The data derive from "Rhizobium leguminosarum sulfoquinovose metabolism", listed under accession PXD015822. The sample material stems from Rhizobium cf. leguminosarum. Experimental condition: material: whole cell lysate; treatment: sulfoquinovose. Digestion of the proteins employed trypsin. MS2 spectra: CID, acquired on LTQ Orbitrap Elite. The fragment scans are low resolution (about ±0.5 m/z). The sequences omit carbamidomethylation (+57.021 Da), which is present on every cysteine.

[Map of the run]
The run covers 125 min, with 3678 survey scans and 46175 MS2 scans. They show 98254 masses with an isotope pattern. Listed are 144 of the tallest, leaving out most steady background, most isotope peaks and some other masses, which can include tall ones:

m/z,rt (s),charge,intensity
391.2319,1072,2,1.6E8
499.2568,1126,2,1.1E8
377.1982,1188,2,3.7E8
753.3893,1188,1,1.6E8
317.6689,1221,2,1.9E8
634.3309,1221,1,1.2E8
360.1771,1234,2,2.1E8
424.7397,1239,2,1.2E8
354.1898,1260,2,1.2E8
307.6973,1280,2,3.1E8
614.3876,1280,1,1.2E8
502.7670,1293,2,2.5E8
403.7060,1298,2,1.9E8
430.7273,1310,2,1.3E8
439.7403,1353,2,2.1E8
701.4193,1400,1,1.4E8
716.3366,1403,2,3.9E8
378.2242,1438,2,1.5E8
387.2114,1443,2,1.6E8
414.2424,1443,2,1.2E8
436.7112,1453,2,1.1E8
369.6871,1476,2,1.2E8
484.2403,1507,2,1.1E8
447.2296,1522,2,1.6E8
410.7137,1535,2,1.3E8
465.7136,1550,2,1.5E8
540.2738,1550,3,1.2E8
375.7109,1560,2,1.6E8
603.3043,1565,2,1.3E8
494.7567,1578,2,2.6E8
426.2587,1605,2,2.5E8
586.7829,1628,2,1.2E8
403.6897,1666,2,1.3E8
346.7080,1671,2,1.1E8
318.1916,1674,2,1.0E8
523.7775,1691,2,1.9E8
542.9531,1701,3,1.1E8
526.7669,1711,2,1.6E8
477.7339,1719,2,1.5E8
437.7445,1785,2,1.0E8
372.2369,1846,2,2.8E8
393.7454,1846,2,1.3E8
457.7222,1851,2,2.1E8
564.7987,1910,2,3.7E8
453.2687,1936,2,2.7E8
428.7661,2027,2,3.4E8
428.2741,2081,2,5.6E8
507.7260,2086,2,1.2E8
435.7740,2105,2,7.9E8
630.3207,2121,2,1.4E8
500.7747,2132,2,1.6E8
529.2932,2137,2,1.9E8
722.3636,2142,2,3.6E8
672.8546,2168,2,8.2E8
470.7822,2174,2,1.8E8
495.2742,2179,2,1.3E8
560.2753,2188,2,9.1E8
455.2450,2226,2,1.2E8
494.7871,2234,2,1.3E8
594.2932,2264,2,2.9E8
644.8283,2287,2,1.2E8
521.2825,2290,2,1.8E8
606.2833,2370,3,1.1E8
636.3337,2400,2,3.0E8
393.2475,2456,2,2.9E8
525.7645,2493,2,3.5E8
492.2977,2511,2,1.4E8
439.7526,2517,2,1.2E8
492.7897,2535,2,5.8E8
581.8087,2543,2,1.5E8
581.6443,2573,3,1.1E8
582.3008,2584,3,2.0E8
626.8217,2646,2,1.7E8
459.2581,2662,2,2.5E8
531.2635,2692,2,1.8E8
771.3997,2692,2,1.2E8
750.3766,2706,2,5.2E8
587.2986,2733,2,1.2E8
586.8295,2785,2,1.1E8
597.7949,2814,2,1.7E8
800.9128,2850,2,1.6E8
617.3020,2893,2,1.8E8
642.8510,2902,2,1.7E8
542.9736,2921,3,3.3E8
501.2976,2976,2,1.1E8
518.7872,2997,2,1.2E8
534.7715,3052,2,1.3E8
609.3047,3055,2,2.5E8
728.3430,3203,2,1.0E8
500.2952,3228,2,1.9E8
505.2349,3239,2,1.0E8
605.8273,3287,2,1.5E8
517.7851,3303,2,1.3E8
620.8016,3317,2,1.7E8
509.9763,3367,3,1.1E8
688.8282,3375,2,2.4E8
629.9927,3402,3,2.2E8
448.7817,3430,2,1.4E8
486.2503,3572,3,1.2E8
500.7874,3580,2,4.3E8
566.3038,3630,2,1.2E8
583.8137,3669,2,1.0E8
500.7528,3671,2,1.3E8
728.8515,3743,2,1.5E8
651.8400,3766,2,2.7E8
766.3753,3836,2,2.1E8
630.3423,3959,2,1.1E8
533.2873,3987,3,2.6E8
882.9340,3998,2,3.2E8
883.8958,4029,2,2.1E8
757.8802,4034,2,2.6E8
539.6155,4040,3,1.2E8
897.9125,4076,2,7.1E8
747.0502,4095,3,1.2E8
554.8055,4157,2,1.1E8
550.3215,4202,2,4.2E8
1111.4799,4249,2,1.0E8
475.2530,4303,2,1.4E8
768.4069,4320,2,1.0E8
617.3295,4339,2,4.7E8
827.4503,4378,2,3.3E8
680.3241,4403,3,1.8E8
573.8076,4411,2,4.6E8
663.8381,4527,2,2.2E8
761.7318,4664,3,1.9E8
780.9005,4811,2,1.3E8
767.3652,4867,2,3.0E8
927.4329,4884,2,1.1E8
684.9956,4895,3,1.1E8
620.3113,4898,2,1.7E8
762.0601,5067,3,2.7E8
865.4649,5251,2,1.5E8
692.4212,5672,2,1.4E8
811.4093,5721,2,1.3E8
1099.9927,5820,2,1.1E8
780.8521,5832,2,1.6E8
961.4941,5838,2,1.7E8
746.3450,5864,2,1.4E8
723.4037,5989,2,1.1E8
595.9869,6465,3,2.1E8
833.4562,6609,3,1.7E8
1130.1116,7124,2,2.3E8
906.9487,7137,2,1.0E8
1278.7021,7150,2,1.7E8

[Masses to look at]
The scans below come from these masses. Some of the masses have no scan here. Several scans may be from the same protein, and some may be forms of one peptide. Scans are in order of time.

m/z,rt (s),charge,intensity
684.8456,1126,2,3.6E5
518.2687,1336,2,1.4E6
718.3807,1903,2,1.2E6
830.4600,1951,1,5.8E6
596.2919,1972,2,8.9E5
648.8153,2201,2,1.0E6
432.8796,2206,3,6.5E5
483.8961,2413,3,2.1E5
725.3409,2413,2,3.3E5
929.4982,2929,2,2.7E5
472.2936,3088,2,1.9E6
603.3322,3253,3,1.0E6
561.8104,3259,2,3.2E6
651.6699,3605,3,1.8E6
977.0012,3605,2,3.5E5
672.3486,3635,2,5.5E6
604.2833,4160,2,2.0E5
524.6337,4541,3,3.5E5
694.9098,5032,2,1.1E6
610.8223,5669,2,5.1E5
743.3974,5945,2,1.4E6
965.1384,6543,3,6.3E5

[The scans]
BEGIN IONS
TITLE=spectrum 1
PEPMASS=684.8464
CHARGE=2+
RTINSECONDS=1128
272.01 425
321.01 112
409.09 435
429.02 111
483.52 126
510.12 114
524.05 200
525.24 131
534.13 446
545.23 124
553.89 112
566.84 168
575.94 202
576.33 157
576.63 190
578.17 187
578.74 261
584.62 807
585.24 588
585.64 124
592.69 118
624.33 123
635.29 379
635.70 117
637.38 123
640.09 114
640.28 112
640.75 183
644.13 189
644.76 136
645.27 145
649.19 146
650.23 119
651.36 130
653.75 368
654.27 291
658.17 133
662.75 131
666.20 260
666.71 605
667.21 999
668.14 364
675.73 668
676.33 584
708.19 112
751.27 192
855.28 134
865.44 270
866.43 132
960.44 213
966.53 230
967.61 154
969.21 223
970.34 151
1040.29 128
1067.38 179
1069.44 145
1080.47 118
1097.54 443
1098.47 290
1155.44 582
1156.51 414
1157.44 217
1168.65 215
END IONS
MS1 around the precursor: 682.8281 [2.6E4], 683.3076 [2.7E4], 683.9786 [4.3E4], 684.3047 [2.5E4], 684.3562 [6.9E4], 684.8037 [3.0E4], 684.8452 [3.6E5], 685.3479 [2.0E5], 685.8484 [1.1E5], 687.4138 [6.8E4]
What each peak is: precursor-H2O++ 675.73; y10++ 585.24; y9++ 534.13; b10+ 1097.54; y3+ 409.09; y2+ 272.01; y11++ 635.29; b10+ 13C 1098.47; y7+ 865.44; y8+ 966.53; y10+ 1168.65; b9+ 960.44; y6+ 751.27; y9+ 1067.38; y8+ 13C 967.61; y7+ 13C 866.43; y5+ 637.38; b10-NH3+ 1080.47
Assignment: VTTTTNNLDHPR
Chance of being right: 0.99
Source protein: Acetyltransferase (A4A59_04060, A0A154IBK3, Rhizobium leguminosarum)

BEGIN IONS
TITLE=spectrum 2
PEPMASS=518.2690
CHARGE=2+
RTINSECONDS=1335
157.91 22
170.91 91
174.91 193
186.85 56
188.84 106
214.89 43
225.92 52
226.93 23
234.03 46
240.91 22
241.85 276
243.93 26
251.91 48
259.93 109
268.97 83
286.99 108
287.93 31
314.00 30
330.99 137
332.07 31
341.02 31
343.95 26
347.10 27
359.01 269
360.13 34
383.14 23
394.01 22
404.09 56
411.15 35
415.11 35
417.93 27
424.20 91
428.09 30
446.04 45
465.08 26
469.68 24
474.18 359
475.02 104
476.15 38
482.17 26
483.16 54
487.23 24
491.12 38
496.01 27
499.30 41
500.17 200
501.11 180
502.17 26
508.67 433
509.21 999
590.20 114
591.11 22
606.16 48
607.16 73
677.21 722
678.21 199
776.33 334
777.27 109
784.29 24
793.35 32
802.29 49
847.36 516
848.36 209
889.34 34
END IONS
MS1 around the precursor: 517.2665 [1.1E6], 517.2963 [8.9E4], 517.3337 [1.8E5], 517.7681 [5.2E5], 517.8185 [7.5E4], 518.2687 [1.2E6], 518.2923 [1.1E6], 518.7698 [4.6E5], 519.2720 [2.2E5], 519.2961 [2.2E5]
What each peak is: precursor-H2O++ 509.21; y7+ 677.21; y9+ 847.36; y8+ 776.33; b3-H2O+ 241.85; b4+ 359.01; y9+ 13C 848.36; y7+ 13C 678.21; a4+ 330.99; y6+ 590.20; y8+ 13C 777.27; b3+ 259.93; b2+ 188.84; y9++ 424.20; b2-H2O+ 170.91; y4+ 404.09; b9+ 802.29; y2+ 234.03; b5+ 446.04; b10+ 889.34; b4+ 13C 360.13; b4-H2O+ 341.02; b5-H2O+ 428.09; y3+ 347.10; b9-H2O+ 784.29; y6+ 13C 591.11
Assignment: STAVSDAGLSK
Chance of being right: 0.98
Source protein: Plasmid partitioning protein RepA (A4A59_31900, A0A154I9C4, Rhizobium leguminosarum)

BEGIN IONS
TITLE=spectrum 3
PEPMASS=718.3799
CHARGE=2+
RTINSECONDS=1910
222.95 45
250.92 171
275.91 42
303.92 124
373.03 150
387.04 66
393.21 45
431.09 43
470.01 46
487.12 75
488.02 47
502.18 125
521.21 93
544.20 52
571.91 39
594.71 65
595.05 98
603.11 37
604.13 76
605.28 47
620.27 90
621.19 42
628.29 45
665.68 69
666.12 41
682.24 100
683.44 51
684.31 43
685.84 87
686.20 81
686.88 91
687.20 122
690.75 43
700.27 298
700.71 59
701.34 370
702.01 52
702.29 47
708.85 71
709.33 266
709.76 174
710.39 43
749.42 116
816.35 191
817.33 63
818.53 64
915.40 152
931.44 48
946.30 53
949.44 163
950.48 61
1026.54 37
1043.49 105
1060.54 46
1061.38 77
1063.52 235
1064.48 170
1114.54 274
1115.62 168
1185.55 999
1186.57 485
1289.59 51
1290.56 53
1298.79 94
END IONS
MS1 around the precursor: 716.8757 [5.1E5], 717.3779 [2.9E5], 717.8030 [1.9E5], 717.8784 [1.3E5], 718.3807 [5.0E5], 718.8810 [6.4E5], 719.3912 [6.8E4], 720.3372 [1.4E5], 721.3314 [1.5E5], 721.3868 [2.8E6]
What each peak is: y11+ 1185.55; y11+ 13C 1186.57; y10+ 1114.54; precursor-H2O++ 709.33; b10+ 1063.52; y7+ 816.35; b10+ 13C 1064.48; y10+ 13C 1115.62; b9+ 949.44; y8+ 915.40; y3+ 373.03; y6+ 687.20; b7+ 749.42; y9+ 1043.49; y12+ 1298.79; b5+ 521.21; b6+ 620.27; y4+ 487.12; y7+ 13C 817.33; b9+ 13C 950.48; b12+ 1289.59; b9-H2O+ 931.44; b4+ 393.21; b6+ 13C 621.19; y9-NH3+ 1026.54
Assignment: HLAAQVESINPEK
Chance of being right: 0.99
Source protein: Plasmid partitioning protein RepA (A4A59_31900, A0A154I9C4, Rhizobium leguminosarum)

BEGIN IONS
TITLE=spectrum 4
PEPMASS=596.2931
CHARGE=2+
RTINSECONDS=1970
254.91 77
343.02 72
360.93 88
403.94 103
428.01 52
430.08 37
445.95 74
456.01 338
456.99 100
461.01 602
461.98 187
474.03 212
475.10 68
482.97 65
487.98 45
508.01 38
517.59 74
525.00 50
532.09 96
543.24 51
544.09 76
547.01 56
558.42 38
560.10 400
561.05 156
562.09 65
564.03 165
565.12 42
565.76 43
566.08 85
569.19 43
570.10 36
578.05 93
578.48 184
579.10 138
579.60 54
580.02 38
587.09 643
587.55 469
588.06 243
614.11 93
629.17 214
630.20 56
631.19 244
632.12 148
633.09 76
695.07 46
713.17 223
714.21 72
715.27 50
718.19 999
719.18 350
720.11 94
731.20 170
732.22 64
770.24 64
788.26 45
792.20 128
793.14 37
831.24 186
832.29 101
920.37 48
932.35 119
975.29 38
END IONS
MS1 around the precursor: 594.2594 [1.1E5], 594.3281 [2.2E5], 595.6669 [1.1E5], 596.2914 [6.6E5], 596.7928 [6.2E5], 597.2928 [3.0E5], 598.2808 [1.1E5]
What each peak is: y7+ 718.19; precursor-H2O++ 587.09; y4+ 461.01; y5+ 560.10; y7+ 13C 719.18; b5-H2O+ 456.01; y6+ 631.19; b8-H2O+ 713.17; b5+ 474.03; y4+ 13C 461.98; y8+ 831.24; b8+ 731.20; y9+ 932.35; y3+ 403.94; y8+ 13C 832.29; b5-H2O+ 13C 456.99; y10++ 532.09; b7-H2O+ or y6-NH3+ 614.11; b4+ 360.93; b4-H2O+ 343.02; b8-H2O+ 13C 714.21; b5+ 13C 475.10; b8+ 13C 732.22; b9-H2O+ 770.24; b9+ 788.26
Assignment: AGMTISAVGNDR
Chance of being right: 0.99
Source protein: ATP phosphoribosyltransferase (hisG, A0A7Y2RB12, Rhizobium laguerreae)

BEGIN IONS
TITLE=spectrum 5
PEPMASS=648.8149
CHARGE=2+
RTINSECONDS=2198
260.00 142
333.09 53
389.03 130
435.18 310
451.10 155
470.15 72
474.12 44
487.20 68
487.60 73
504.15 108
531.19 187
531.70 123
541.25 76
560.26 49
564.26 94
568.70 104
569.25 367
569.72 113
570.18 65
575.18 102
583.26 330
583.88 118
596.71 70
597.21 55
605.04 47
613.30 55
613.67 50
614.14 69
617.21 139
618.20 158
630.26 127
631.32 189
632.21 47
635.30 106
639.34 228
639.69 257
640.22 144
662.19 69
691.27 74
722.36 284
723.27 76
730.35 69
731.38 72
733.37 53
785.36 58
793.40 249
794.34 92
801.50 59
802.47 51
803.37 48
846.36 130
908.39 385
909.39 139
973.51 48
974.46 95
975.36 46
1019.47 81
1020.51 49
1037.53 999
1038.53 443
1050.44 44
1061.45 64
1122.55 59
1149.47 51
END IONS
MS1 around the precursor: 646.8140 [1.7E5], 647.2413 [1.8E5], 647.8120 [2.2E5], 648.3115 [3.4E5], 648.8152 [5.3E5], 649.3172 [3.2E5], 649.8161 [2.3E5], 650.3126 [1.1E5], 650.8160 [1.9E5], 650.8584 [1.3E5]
What each peak is: y9+ 1037.53; y9+ 13C 1038.53; y8+ 908.39; y10++ 583.26; y6+ 722.36; precursor-H2O++ 639.69; y7+ 793.40; y5-NH3+ 618.20; y3+ 451.10; b2+ 260.00; y5-H2O+ 617.21; y8+ 13C 909.39; b8+ 846.36; b3+ 389.03; b4+ 504.15; y5+ 635.30; b5+ 575.18; y4+ 564.26; y7+ 13C 794.34; y9-H2O+ 1019.47; y6+ 13C 723.27; b6+ 662.19; b4-NH3+ 487.20; b10+ 1122.55; b7+ 733.37
Assignment: MKEDASAIFER
Chance of being right: 0.99
Source protein: ATP phosphoribosyltransferase (hisG, A0A7Y2RB12, Rhizobium laguerreae)

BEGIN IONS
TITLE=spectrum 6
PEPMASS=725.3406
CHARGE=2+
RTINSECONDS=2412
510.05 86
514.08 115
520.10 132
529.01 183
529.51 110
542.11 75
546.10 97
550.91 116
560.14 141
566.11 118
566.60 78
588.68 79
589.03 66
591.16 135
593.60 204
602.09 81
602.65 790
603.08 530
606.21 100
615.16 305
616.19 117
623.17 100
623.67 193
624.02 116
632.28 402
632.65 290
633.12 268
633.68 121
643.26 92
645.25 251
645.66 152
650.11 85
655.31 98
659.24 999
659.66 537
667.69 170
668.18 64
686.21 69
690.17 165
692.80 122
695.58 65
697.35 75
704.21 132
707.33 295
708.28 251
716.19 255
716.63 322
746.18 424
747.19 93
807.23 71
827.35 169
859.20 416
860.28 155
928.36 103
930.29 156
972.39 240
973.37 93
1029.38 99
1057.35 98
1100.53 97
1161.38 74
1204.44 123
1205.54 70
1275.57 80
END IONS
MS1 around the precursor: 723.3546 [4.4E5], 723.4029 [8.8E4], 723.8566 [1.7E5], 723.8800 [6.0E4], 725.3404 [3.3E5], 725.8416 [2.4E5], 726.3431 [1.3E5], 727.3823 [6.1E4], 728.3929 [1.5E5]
What each peak is: y6+ 746.18; y7+ 859.20; precursor-H2O++ 716.63; y5+ 615.16; y8+ 972.39; y7+ 13C 860.28; b6+ 591.16; b7+ 704.21; y5+ 13C 616.19; y10++ 550.91; y4+ 514.08; y10+ 1100.53; y8+ 13C 973.37; y6+ 13C 747.19; b12+ 1275.57; a8+ 807.23; b7-H2O+ 686.21
Assignment: GYEGALLMTSHDR
Chance of being right: 0.98
Source protein: Probable ATP-binding protein YbiT (ELI03_31035, A0A4Q8XSJ8, Rhizobium leguminosarum)

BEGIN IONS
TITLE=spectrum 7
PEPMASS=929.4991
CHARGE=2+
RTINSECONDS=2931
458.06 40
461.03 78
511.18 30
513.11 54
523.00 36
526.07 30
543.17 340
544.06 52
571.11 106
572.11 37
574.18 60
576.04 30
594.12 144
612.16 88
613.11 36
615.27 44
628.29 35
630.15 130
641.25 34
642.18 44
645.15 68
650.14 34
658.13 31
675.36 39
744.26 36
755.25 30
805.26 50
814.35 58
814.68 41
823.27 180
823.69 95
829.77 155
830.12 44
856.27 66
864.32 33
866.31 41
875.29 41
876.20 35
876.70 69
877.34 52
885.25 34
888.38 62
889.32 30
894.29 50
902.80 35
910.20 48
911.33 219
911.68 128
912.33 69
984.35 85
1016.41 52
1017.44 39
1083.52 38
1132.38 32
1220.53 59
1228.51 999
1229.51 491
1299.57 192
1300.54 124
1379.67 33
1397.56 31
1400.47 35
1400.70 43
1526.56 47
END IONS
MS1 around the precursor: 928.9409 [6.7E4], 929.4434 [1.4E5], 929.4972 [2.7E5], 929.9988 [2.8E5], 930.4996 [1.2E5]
What each peak is: y13+ 1228.51; y13+ 13C 1229.51; y14+ 1299.57; y18++ 823.27; b7+ 630.15; y14+ 13C 1300.54; b7-H2O+ 612.16; y5+ 461.03; y7+ 645.15; y10+ 888.38; y6+ 574.18; y11+ 1016.41; y17-H2O+ 1526.56; y15+ 1400.70; b5+ 458.06; y11+ 13C 1017.44; y8+ 744.26; b7-H2O+ 13C 613.11; y7-NH3+ 628.29; b15+ 1397.56; y10+ 13C 889.32
Assignment: LVTGSTAPDQGSVALGASVK
Chance of being right: 0.99
Source protein: Probable ATP-binding protein YbiT (ELI03_31035, A0A4Q8XSJ8, Rhizobium leguminosarum)

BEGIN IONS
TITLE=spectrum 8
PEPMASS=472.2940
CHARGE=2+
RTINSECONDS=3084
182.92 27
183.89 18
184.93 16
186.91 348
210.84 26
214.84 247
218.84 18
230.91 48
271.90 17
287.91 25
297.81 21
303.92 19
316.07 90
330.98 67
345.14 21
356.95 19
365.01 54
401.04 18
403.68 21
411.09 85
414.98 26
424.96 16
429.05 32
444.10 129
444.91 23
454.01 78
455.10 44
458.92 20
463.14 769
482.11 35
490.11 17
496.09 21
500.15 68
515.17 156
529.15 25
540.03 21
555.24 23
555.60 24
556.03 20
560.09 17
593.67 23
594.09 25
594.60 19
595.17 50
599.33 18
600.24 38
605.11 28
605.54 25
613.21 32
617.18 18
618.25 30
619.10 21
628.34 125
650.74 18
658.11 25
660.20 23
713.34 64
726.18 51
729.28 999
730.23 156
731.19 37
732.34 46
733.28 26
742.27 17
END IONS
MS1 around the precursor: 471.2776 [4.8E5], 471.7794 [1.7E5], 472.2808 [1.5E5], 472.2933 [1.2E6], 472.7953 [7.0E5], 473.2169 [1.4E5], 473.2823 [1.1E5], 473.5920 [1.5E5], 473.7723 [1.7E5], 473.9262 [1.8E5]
What each peak is: y7+ 729.28; precursor-H2O++ 463.14; a2+ 186.91; b2+ 214.84; y5+ 515.17; y7+ 13C 730.23; y4+ 444.10; y6+ 628.34; b3+ 316.07; b4-H2O+ 411.09; b5+ 500.15; y3+ 330.98; b6-H2O+ 595.17; b5-H2O+ 482.11; b6+ 613.21; b4+ 429.05; y4+ 13C 444.91
Assignment: TITIALPSK
Chance of being right: 0.98
Source protein: ATP phosphoribosyltransferase (hisG, A0A7Y2RB12, Rhizobium laguerreae)

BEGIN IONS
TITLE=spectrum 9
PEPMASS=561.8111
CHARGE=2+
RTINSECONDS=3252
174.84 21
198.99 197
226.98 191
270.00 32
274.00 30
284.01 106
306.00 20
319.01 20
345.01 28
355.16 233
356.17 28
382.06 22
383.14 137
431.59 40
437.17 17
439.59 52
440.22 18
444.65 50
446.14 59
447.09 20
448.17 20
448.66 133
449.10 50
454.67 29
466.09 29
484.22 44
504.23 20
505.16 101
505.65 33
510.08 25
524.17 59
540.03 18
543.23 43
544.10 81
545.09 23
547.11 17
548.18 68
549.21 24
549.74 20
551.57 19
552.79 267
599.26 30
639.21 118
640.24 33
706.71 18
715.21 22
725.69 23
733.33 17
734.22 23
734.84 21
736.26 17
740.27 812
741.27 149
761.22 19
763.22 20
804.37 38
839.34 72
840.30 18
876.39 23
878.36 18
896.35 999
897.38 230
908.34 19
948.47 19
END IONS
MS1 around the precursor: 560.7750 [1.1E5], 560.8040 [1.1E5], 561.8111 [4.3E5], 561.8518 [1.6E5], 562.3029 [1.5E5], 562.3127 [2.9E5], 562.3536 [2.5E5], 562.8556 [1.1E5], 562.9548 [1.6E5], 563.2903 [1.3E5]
What each peak is: y8+ 896.35; y6+ 740.27; precursor-H2O++ 552.79; a4+ 355.16; y8+ 13C 897.38; a2+ 198.99; b2+ 226.98; y6+ 13C 741.27; b4+ 383.14; y8++ 448.66; y5+ 639.21; b3+ 284.01; y9++ 505.16; y7+ 839.34; y4+ 524.17; b5+ 484.22; y5+ 13C 640.24; b6+ 599.26; y2+ 274.00; y7+ 13C 840.30; y3+ 437.17
Assignment: LLGVTDSYVR
Chance of being right: 0.99
Source protein: Plasmid partitioning protein RepA (A4A59_31900, A0A154I9C4, Rhizobium leguminosarum)

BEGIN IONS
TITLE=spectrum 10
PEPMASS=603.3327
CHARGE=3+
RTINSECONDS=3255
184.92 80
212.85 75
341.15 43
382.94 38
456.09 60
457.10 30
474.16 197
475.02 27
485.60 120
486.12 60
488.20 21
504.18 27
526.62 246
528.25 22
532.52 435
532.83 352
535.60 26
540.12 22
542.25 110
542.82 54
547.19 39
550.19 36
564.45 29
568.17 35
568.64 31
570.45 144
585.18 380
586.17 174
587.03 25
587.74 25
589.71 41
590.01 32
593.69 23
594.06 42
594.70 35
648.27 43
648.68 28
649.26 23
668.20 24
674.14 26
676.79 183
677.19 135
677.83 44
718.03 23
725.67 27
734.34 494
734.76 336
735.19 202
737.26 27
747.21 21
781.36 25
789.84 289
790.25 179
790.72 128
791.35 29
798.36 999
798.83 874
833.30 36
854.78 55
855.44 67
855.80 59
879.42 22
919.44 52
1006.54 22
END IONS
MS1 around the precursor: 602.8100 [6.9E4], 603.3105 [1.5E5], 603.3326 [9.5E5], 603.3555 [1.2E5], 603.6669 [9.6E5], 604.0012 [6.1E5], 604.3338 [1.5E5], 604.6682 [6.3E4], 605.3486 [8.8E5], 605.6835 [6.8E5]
What each peak is: y14++ 798.36; y13++ 734.34; y14+++ 532.83; y14-H2O++ or y14-NH3++ 789.84; y12++ 676.79; y15+++ 570.45; y8++ 485.60; y9++ 542.25; b3+ 341.15; y4+ 547.19; y7+ 833.30
Assignment: VLQDGVILHSQACLVR
Chance of being right: 0.99
Source protein: ATP phosphoribosyltransferase (hisG, A0A7Y2RB12, Rhizobium laguerreae)

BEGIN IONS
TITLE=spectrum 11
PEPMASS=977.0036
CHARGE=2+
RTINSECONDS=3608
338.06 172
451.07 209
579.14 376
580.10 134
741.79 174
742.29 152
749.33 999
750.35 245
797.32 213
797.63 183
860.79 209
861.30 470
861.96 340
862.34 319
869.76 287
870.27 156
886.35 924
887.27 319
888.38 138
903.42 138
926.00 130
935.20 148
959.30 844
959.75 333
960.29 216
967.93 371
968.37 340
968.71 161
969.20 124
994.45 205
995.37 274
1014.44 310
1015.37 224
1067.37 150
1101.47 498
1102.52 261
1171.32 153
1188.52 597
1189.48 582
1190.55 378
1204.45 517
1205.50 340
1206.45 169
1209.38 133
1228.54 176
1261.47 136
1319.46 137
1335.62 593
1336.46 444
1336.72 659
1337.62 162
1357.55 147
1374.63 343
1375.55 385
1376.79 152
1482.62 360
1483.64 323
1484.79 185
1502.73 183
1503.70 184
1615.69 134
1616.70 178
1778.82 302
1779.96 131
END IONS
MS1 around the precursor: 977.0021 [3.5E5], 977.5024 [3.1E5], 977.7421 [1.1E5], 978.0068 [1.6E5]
What each peak is: y6+ 749.33; y7+ 886.35; y10+ 1188.52; y11+ 1335.62; b10+ 1204.45; y9+ 1101.47; y11+ 13C 1336.46; y4+ 579.14; precursor-H2O++ 967.93; y12+ 1482.62; b12+ 1374.63; b10+ 13C 1205.50; y12+ 13C 1483.64; y7+ 13C 887.27; y8+ 1014.44; b15+ 1778.82; y14++ 869.76; y9+ 13C 1102.52; y6+ 13C 750.35; y8+ 13C 1015.37; y14-H2O++ 860.79; y3+ 451.07; b13+ 13C 1503.70; b13+ 1502.73; y12++ 741.79; y2+ 338.06; b9+ 1067.37; b12-NH3+ 1357.55; b11+ 1261.47; b14+ 1615.69; y4+ 13C 580.10; b15+ 13C 1779.96
Assignment: LTQQFFSSQHGIQLYR
Chance of being right: 0.99
Source protein: ATP phosphoribosyltransferase (hisG, A0A7Y2RB12, Rhizobium laguerreae)

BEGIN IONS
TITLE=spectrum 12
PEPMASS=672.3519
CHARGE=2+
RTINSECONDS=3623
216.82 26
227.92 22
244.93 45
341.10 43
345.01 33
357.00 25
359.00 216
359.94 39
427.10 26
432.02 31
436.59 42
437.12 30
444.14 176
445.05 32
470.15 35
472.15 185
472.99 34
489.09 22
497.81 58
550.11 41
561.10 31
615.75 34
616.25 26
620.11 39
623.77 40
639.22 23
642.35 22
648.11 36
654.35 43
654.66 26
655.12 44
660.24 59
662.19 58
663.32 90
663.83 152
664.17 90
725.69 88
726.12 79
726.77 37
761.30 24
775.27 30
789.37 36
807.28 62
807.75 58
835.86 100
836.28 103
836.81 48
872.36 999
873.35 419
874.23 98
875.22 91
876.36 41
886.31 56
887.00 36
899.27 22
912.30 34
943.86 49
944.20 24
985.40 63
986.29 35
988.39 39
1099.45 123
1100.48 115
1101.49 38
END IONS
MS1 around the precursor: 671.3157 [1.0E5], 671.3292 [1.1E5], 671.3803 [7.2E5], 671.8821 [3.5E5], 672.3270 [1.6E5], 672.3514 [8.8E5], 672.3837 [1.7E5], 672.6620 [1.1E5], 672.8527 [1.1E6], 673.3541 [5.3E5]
What each peak is: y8+ 872.36; y8+ 13C 873.35; b3+ 359.00; b4+ 472.15; a4+ 444.14; y10+ 1099.45; precursor-H2O++ 663.32; y9+ 985.40; y6+ 662.19; b2+ 244.93; b3-H2O+ 341.10; a6+ 654.35; y8++ 436.59; b3+ 13C 359.94; y9+ 13C 986.29; b8+ 912.30; b4+ 13C 472.99; y11++ 615.75; y4+ 432.02; y5+ 561.10; y7+ 775.27
Assignment: LMNLPITEEGAR
Chance of being right: 0.99
Source protein: Holliday junction branch migration complex subunit RuvB (ruvB, B5ZP80, Rhizobium leguminosarum)

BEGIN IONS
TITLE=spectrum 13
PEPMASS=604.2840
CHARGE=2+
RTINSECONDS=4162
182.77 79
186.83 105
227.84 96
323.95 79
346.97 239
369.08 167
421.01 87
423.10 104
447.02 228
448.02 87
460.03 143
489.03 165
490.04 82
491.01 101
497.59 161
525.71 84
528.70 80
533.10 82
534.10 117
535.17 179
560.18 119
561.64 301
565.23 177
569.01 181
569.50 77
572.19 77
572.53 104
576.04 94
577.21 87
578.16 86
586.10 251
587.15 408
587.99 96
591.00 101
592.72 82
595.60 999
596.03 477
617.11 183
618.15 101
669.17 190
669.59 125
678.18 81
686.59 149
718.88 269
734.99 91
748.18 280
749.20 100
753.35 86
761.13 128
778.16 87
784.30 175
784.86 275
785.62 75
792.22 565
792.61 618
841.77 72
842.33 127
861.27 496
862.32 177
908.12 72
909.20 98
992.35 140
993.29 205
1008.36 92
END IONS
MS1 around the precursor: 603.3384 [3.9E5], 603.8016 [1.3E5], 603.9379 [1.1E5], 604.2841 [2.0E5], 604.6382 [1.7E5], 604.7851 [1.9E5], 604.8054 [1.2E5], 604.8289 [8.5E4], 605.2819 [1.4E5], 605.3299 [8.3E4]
What each peak is: precursor-H2O++ 595.60; y9+ 861.27; precursor-NH3++ 596.03; y8+ 748.18; b2+ 346.97; y5+ 447.02; y7+ 617.11; y9+ 13C 862.32; b3+ 460.03; b6+ 761.13; y6+ 560.18; b4+ 591.00; y8+ 13C 749.20; y5+ 13C 448.02
Assignment: WCIMGIN(+0.98)GAGK
Chance of being right: 0.85
Source protein: Probable ATP-binding protein YbiT (ELI03_31035, A0A4Q8XSJ8, Rhizobium leguminosarum)

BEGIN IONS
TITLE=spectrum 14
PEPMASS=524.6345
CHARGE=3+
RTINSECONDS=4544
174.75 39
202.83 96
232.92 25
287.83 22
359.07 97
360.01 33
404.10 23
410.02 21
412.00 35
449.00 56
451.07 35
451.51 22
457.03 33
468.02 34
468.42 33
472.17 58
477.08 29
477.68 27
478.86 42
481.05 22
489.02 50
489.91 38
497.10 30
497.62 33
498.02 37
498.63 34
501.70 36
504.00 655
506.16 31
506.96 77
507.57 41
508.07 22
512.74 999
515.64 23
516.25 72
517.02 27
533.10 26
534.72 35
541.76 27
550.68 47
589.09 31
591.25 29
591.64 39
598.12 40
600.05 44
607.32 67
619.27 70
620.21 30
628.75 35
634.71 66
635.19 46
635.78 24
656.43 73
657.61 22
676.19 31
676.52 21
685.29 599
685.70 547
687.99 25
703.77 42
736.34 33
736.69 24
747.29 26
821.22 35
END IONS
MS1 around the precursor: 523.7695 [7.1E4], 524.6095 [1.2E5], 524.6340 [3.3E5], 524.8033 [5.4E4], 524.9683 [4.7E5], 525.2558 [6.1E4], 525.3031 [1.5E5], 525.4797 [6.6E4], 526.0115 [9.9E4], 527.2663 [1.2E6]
What each peak is: b5+ 504.00; y12++ 685.29; y3+ 359.07; b2+ 202.83; y5+ 619.27; y4+ 472.17; y3+ 13C 360.01; y5+ 13C 620.21; y6+ 747.29
Assignment: TTTSIHLAQFLALR
Chance of being right: 0.99
Source protein: Plasmid partitioning protein RepA (A4A59_31900, A0A154I9C4, Rhizobium leguminosarum)

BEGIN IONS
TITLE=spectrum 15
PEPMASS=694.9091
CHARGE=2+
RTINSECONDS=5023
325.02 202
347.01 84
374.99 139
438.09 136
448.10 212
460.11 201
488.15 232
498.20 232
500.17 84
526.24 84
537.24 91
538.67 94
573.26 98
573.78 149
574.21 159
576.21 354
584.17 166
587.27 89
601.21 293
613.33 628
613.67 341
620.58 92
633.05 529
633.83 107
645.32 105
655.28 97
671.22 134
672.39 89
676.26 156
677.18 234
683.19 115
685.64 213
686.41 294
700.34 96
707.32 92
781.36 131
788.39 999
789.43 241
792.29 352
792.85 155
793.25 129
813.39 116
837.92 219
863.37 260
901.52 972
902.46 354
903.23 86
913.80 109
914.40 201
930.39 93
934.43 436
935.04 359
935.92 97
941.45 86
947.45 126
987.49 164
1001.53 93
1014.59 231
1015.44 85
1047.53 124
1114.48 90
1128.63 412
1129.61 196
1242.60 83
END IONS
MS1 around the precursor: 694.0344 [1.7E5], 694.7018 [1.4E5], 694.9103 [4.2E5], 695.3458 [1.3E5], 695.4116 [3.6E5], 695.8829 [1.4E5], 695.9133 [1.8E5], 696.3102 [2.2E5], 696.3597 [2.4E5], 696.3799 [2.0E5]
What each peak is: y7+ 788.39; y8+ 901.52; y11++ 613.33; y10+ 1128.63; y8+ 13C 902.46; y5+ 576.21; b5+ 601.21; y7+ 13C 789.43; b4+ 488.15; y9+ 1014.59; y4+ 448.10; a4+ 460.11; y10+ 13C 1129.61; b5-NH3+ 584.17; b3+ 374.99; b7+ 813.39; a5+ 573.26; b6+ 700.34; b8+ 941.45; y9+ 13C 1015.44; a3+ or y3+ 347.01; b11+ 1242.60
Assignment: YPNLLVIQTLSK
Chance of being right: 0.99
Source protein: Histidinol-phosphate aminotransferase (hisC, A0A4Q1TFN6, Rhizobium leguminosarum)

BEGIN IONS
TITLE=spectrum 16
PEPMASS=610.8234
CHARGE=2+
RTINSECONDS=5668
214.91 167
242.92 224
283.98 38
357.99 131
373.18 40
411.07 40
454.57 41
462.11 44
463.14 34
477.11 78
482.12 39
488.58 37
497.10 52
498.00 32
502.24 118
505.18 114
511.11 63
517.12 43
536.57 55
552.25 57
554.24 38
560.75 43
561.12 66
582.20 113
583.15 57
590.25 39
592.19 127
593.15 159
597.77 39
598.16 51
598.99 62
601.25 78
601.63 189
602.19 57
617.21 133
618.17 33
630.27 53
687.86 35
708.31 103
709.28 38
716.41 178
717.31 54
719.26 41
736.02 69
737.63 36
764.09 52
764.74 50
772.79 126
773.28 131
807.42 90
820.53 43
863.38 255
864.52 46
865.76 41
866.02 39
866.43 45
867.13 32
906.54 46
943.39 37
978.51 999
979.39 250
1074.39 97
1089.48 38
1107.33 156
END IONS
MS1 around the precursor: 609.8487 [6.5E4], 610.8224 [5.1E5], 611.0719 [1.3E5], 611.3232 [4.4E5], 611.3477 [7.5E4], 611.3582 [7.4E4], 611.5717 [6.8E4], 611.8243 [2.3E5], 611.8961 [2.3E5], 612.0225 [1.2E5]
What each peak is: y8+ 978.51; y7+ 863.38; y8+ 13C 979.39; b2+ 242.92; precursor-H2O++ 601.63; y6+ 716.41; a2+ 214.91; y9+ 1107.33; y5+ 617.21; b3+ 357.99; y4+ 502.24; b4+ 505.18; b9+ 1074.39; a4+ 477.11; y6+ 13C 717.31; y7+ 13C 864.52; b6+ 719.26; y3+ 373.18; y9-H2O+ 1089.48; b8-H2O+ 943.39; y5+ 13C 618.17
Assignment: IEDFVDELLK
Chance of being right: 0.99
Source protein: Dihydrodipicolinate synthase family protein (A4U53_03500, A0A179BMV8, Rhizobium leguminosarum)

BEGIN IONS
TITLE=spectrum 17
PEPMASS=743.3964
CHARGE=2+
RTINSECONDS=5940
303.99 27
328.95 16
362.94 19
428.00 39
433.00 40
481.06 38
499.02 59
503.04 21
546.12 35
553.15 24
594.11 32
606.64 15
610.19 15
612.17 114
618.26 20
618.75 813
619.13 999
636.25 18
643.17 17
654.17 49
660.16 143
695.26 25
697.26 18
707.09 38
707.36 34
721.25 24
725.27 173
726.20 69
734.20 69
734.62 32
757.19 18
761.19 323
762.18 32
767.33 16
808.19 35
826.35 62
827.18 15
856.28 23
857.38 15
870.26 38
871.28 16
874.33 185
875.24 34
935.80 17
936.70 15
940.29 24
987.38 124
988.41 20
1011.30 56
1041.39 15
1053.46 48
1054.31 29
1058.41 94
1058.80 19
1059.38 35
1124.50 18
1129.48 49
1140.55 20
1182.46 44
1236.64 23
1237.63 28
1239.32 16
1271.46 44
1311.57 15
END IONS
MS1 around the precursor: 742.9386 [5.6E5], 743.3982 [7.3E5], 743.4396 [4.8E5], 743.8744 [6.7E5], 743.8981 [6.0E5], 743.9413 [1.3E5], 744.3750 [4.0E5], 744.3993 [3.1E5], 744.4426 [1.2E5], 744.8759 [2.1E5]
What each peak is: y6+ 761.19; y7+ 874.33; b8+ 725.27; y5+ 660.16; y8+ 987.38; b7+ 612.17; y9+ 1058.41; b8+ 13C 726.20; precursor-H2O++ 734.20; b9+ 826.35; b6+ 499.02; y10+ 1129.48; b11+ 1053.46; b12+ 1182.46; y3+ 433.00; b5+ 428.00; b6-H2O+ 481.06; y4+ 546.12; b8-H2O+ 707.36; y7+ 13C 875.24; b7-H2O+ 594.11; y6+ 13C 762.18; b11+ 13C 1054.31; y2+ 303.99; b10+ 940.29; y7-H2O+ 856.28; y8+ 13C 988.41; b13+ 1311.57; b9+ 13C 827.18
Assignment: AGDLAALLTNLEER
Chance of being right: 0.99
Source protein: Holliday junction branch migration complex subunit RuvB (ruvB, B5ZP80, Rhizobium leguminosarum)

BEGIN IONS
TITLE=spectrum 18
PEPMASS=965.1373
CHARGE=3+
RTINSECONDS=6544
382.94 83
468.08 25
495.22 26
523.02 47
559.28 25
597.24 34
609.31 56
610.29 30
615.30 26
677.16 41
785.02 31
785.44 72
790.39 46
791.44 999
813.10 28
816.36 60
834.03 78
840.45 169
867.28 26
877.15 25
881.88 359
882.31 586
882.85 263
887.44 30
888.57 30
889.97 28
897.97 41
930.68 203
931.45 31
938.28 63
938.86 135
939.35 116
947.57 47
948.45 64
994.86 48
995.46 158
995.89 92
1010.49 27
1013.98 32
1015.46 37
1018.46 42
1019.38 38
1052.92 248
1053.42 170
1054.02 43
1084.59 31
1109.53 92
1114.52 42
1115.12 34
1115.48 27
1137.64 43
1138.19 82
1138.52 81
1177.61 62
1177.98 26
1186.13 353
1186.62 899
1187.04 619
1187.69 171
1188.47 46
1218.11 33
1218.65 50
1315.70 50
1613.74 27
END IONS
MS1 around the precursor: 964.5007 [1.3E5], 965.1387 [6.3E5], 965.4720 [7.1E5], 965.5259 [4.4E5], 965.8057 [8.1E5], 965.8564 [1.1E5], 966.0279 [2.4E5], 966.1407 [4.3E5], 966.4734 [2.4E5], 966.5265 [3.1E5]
What each peak is: y21+++ 791.44; y15++ 882.31; y21++ 1186.13; y18++ 1052.92; y22+++ 840.45; y17++ 995.46; y16++ 938.86; y19++ 1109.53; b4+ 523.02; b7+ 790.39; y20++ 1137.64; b10-NH3+ 1114.52; b9+ 1018.46; b6+ 677.16; y5+ 597.24; b19++ 1084.59; b8-H2O+ 887.44
Assignment: (-17.03)-QTYFPGLDLIPGNLELHEFEHDTPK
Chance of being right: 0.90
Source protein: Plasmid partitioning protein RepA (A4A59_31900, A0A154I9C4, Rhizobium leguminosarum)

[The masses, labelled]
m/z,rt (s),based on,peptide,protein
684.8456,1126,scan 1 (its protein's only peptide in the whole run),VTTTTNNLDHPR,Acetyltransferase (A0A154IBK3) (rests on one peptide)
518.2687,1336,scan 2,STAVSDAGLSK,Plasmid partitioning protein RepA (A0A154I9C4)
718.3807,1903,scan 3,HLAAQVESINPEK,Plasmid partitioning protein RepA (A0A154I9C4)
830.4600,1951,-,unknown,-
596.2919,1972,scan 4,AGMTISAVGNDR,hisG
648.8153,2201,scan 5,MKEDASAIFER,hisG
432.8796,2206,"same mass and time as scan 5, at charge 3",MKEDASAIFER,hisG
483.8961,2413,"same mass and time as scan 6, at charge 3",GYEGALLMTSHDR,Probable ATP-binding protein YbiT (A0A4Q8XSJ8)
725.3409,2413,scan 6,GYEGALLMTSHDR,Probable ATP-binding protein YbiT (A0A4Q8XSJ8)
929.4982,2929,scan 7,LVTGSTAPDQGSVALGASVK,Probable ATP-binding protein YbiT (A0A4Q8XSJ8)
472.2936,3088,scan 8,TITIALPSK,hisG
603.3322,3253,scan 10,VLQDGVILHSQACLVR,hisG
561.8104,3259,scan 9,LLGVTDSYVR,Plasmid partitioning protein RepA (A0A154I9C4)
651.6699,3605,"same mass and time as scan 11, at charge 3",LTQQFFSSQHGIQLYR,hisG
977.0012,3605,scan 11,LTQQFFSSQHGIQLYR,hisG
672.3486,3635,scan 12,LMNLPITEEGAR,ruvB
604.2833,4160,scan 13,WCIMGIN(+0.98)GAGK,Probable ATP-binding protein YbiT (A0A4Q8XSJ8)
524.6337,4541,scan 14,TTTSIHLAQFLALR,Plasmid partitioning protein RepA (A0A154I9C4)
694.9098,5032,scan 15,YPNLLVIQTLSK,hisC
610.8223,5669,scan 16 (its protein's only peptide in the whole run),IEDFVDELLK,Dihydrodipicolinate synthase family protein (A0A179BMV8) (rests on one peptide)
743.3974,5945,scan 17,AGDLAALLTNLEER,ruvB
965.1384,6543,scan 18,(-17.03)-QTYFPGLDLIPGNLELHEFEHDTPK,Plasmid partitioning protein RepA (A0A154I9C4)

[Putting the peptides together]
- Scans 2, 3, 9, 14 and 18: 5 peptides of Plasmid partitioning protein RepA (A4A59_31900, A0A154I9C4, Rhizobium leguminosarum). These scans cover residues 61-83, 135-148, 200-224 and 354-364 of its 405 residues.
- Scans 4, 5, 8, 10 and 11: 5 peptides of ATP phosphoribosyltransferase (hisG, A0A7Y2RB12, Rhizobium laguerreae). These scans cover residues 2-10, 13-35, 141-156 and 193-208 of its 231 residues.
- Scans 6, 7 and 13: 3 peptides of Probable ATP-binding protein YbiT (ELI03_31035, A0A4Q8XSJ8, Rhizobium leguminosarum). These scans cover residues 206-218, 353-363 and 369-388 of its 540 residues.
- Scans 12 and 17: 2 peptides of Holliday junction branch migration complex subunit RuvB (ruvB, B5ZP80, Rhizobium leguminosarum). These scans cover residues 92-105 and 197-208 of its 346 residues.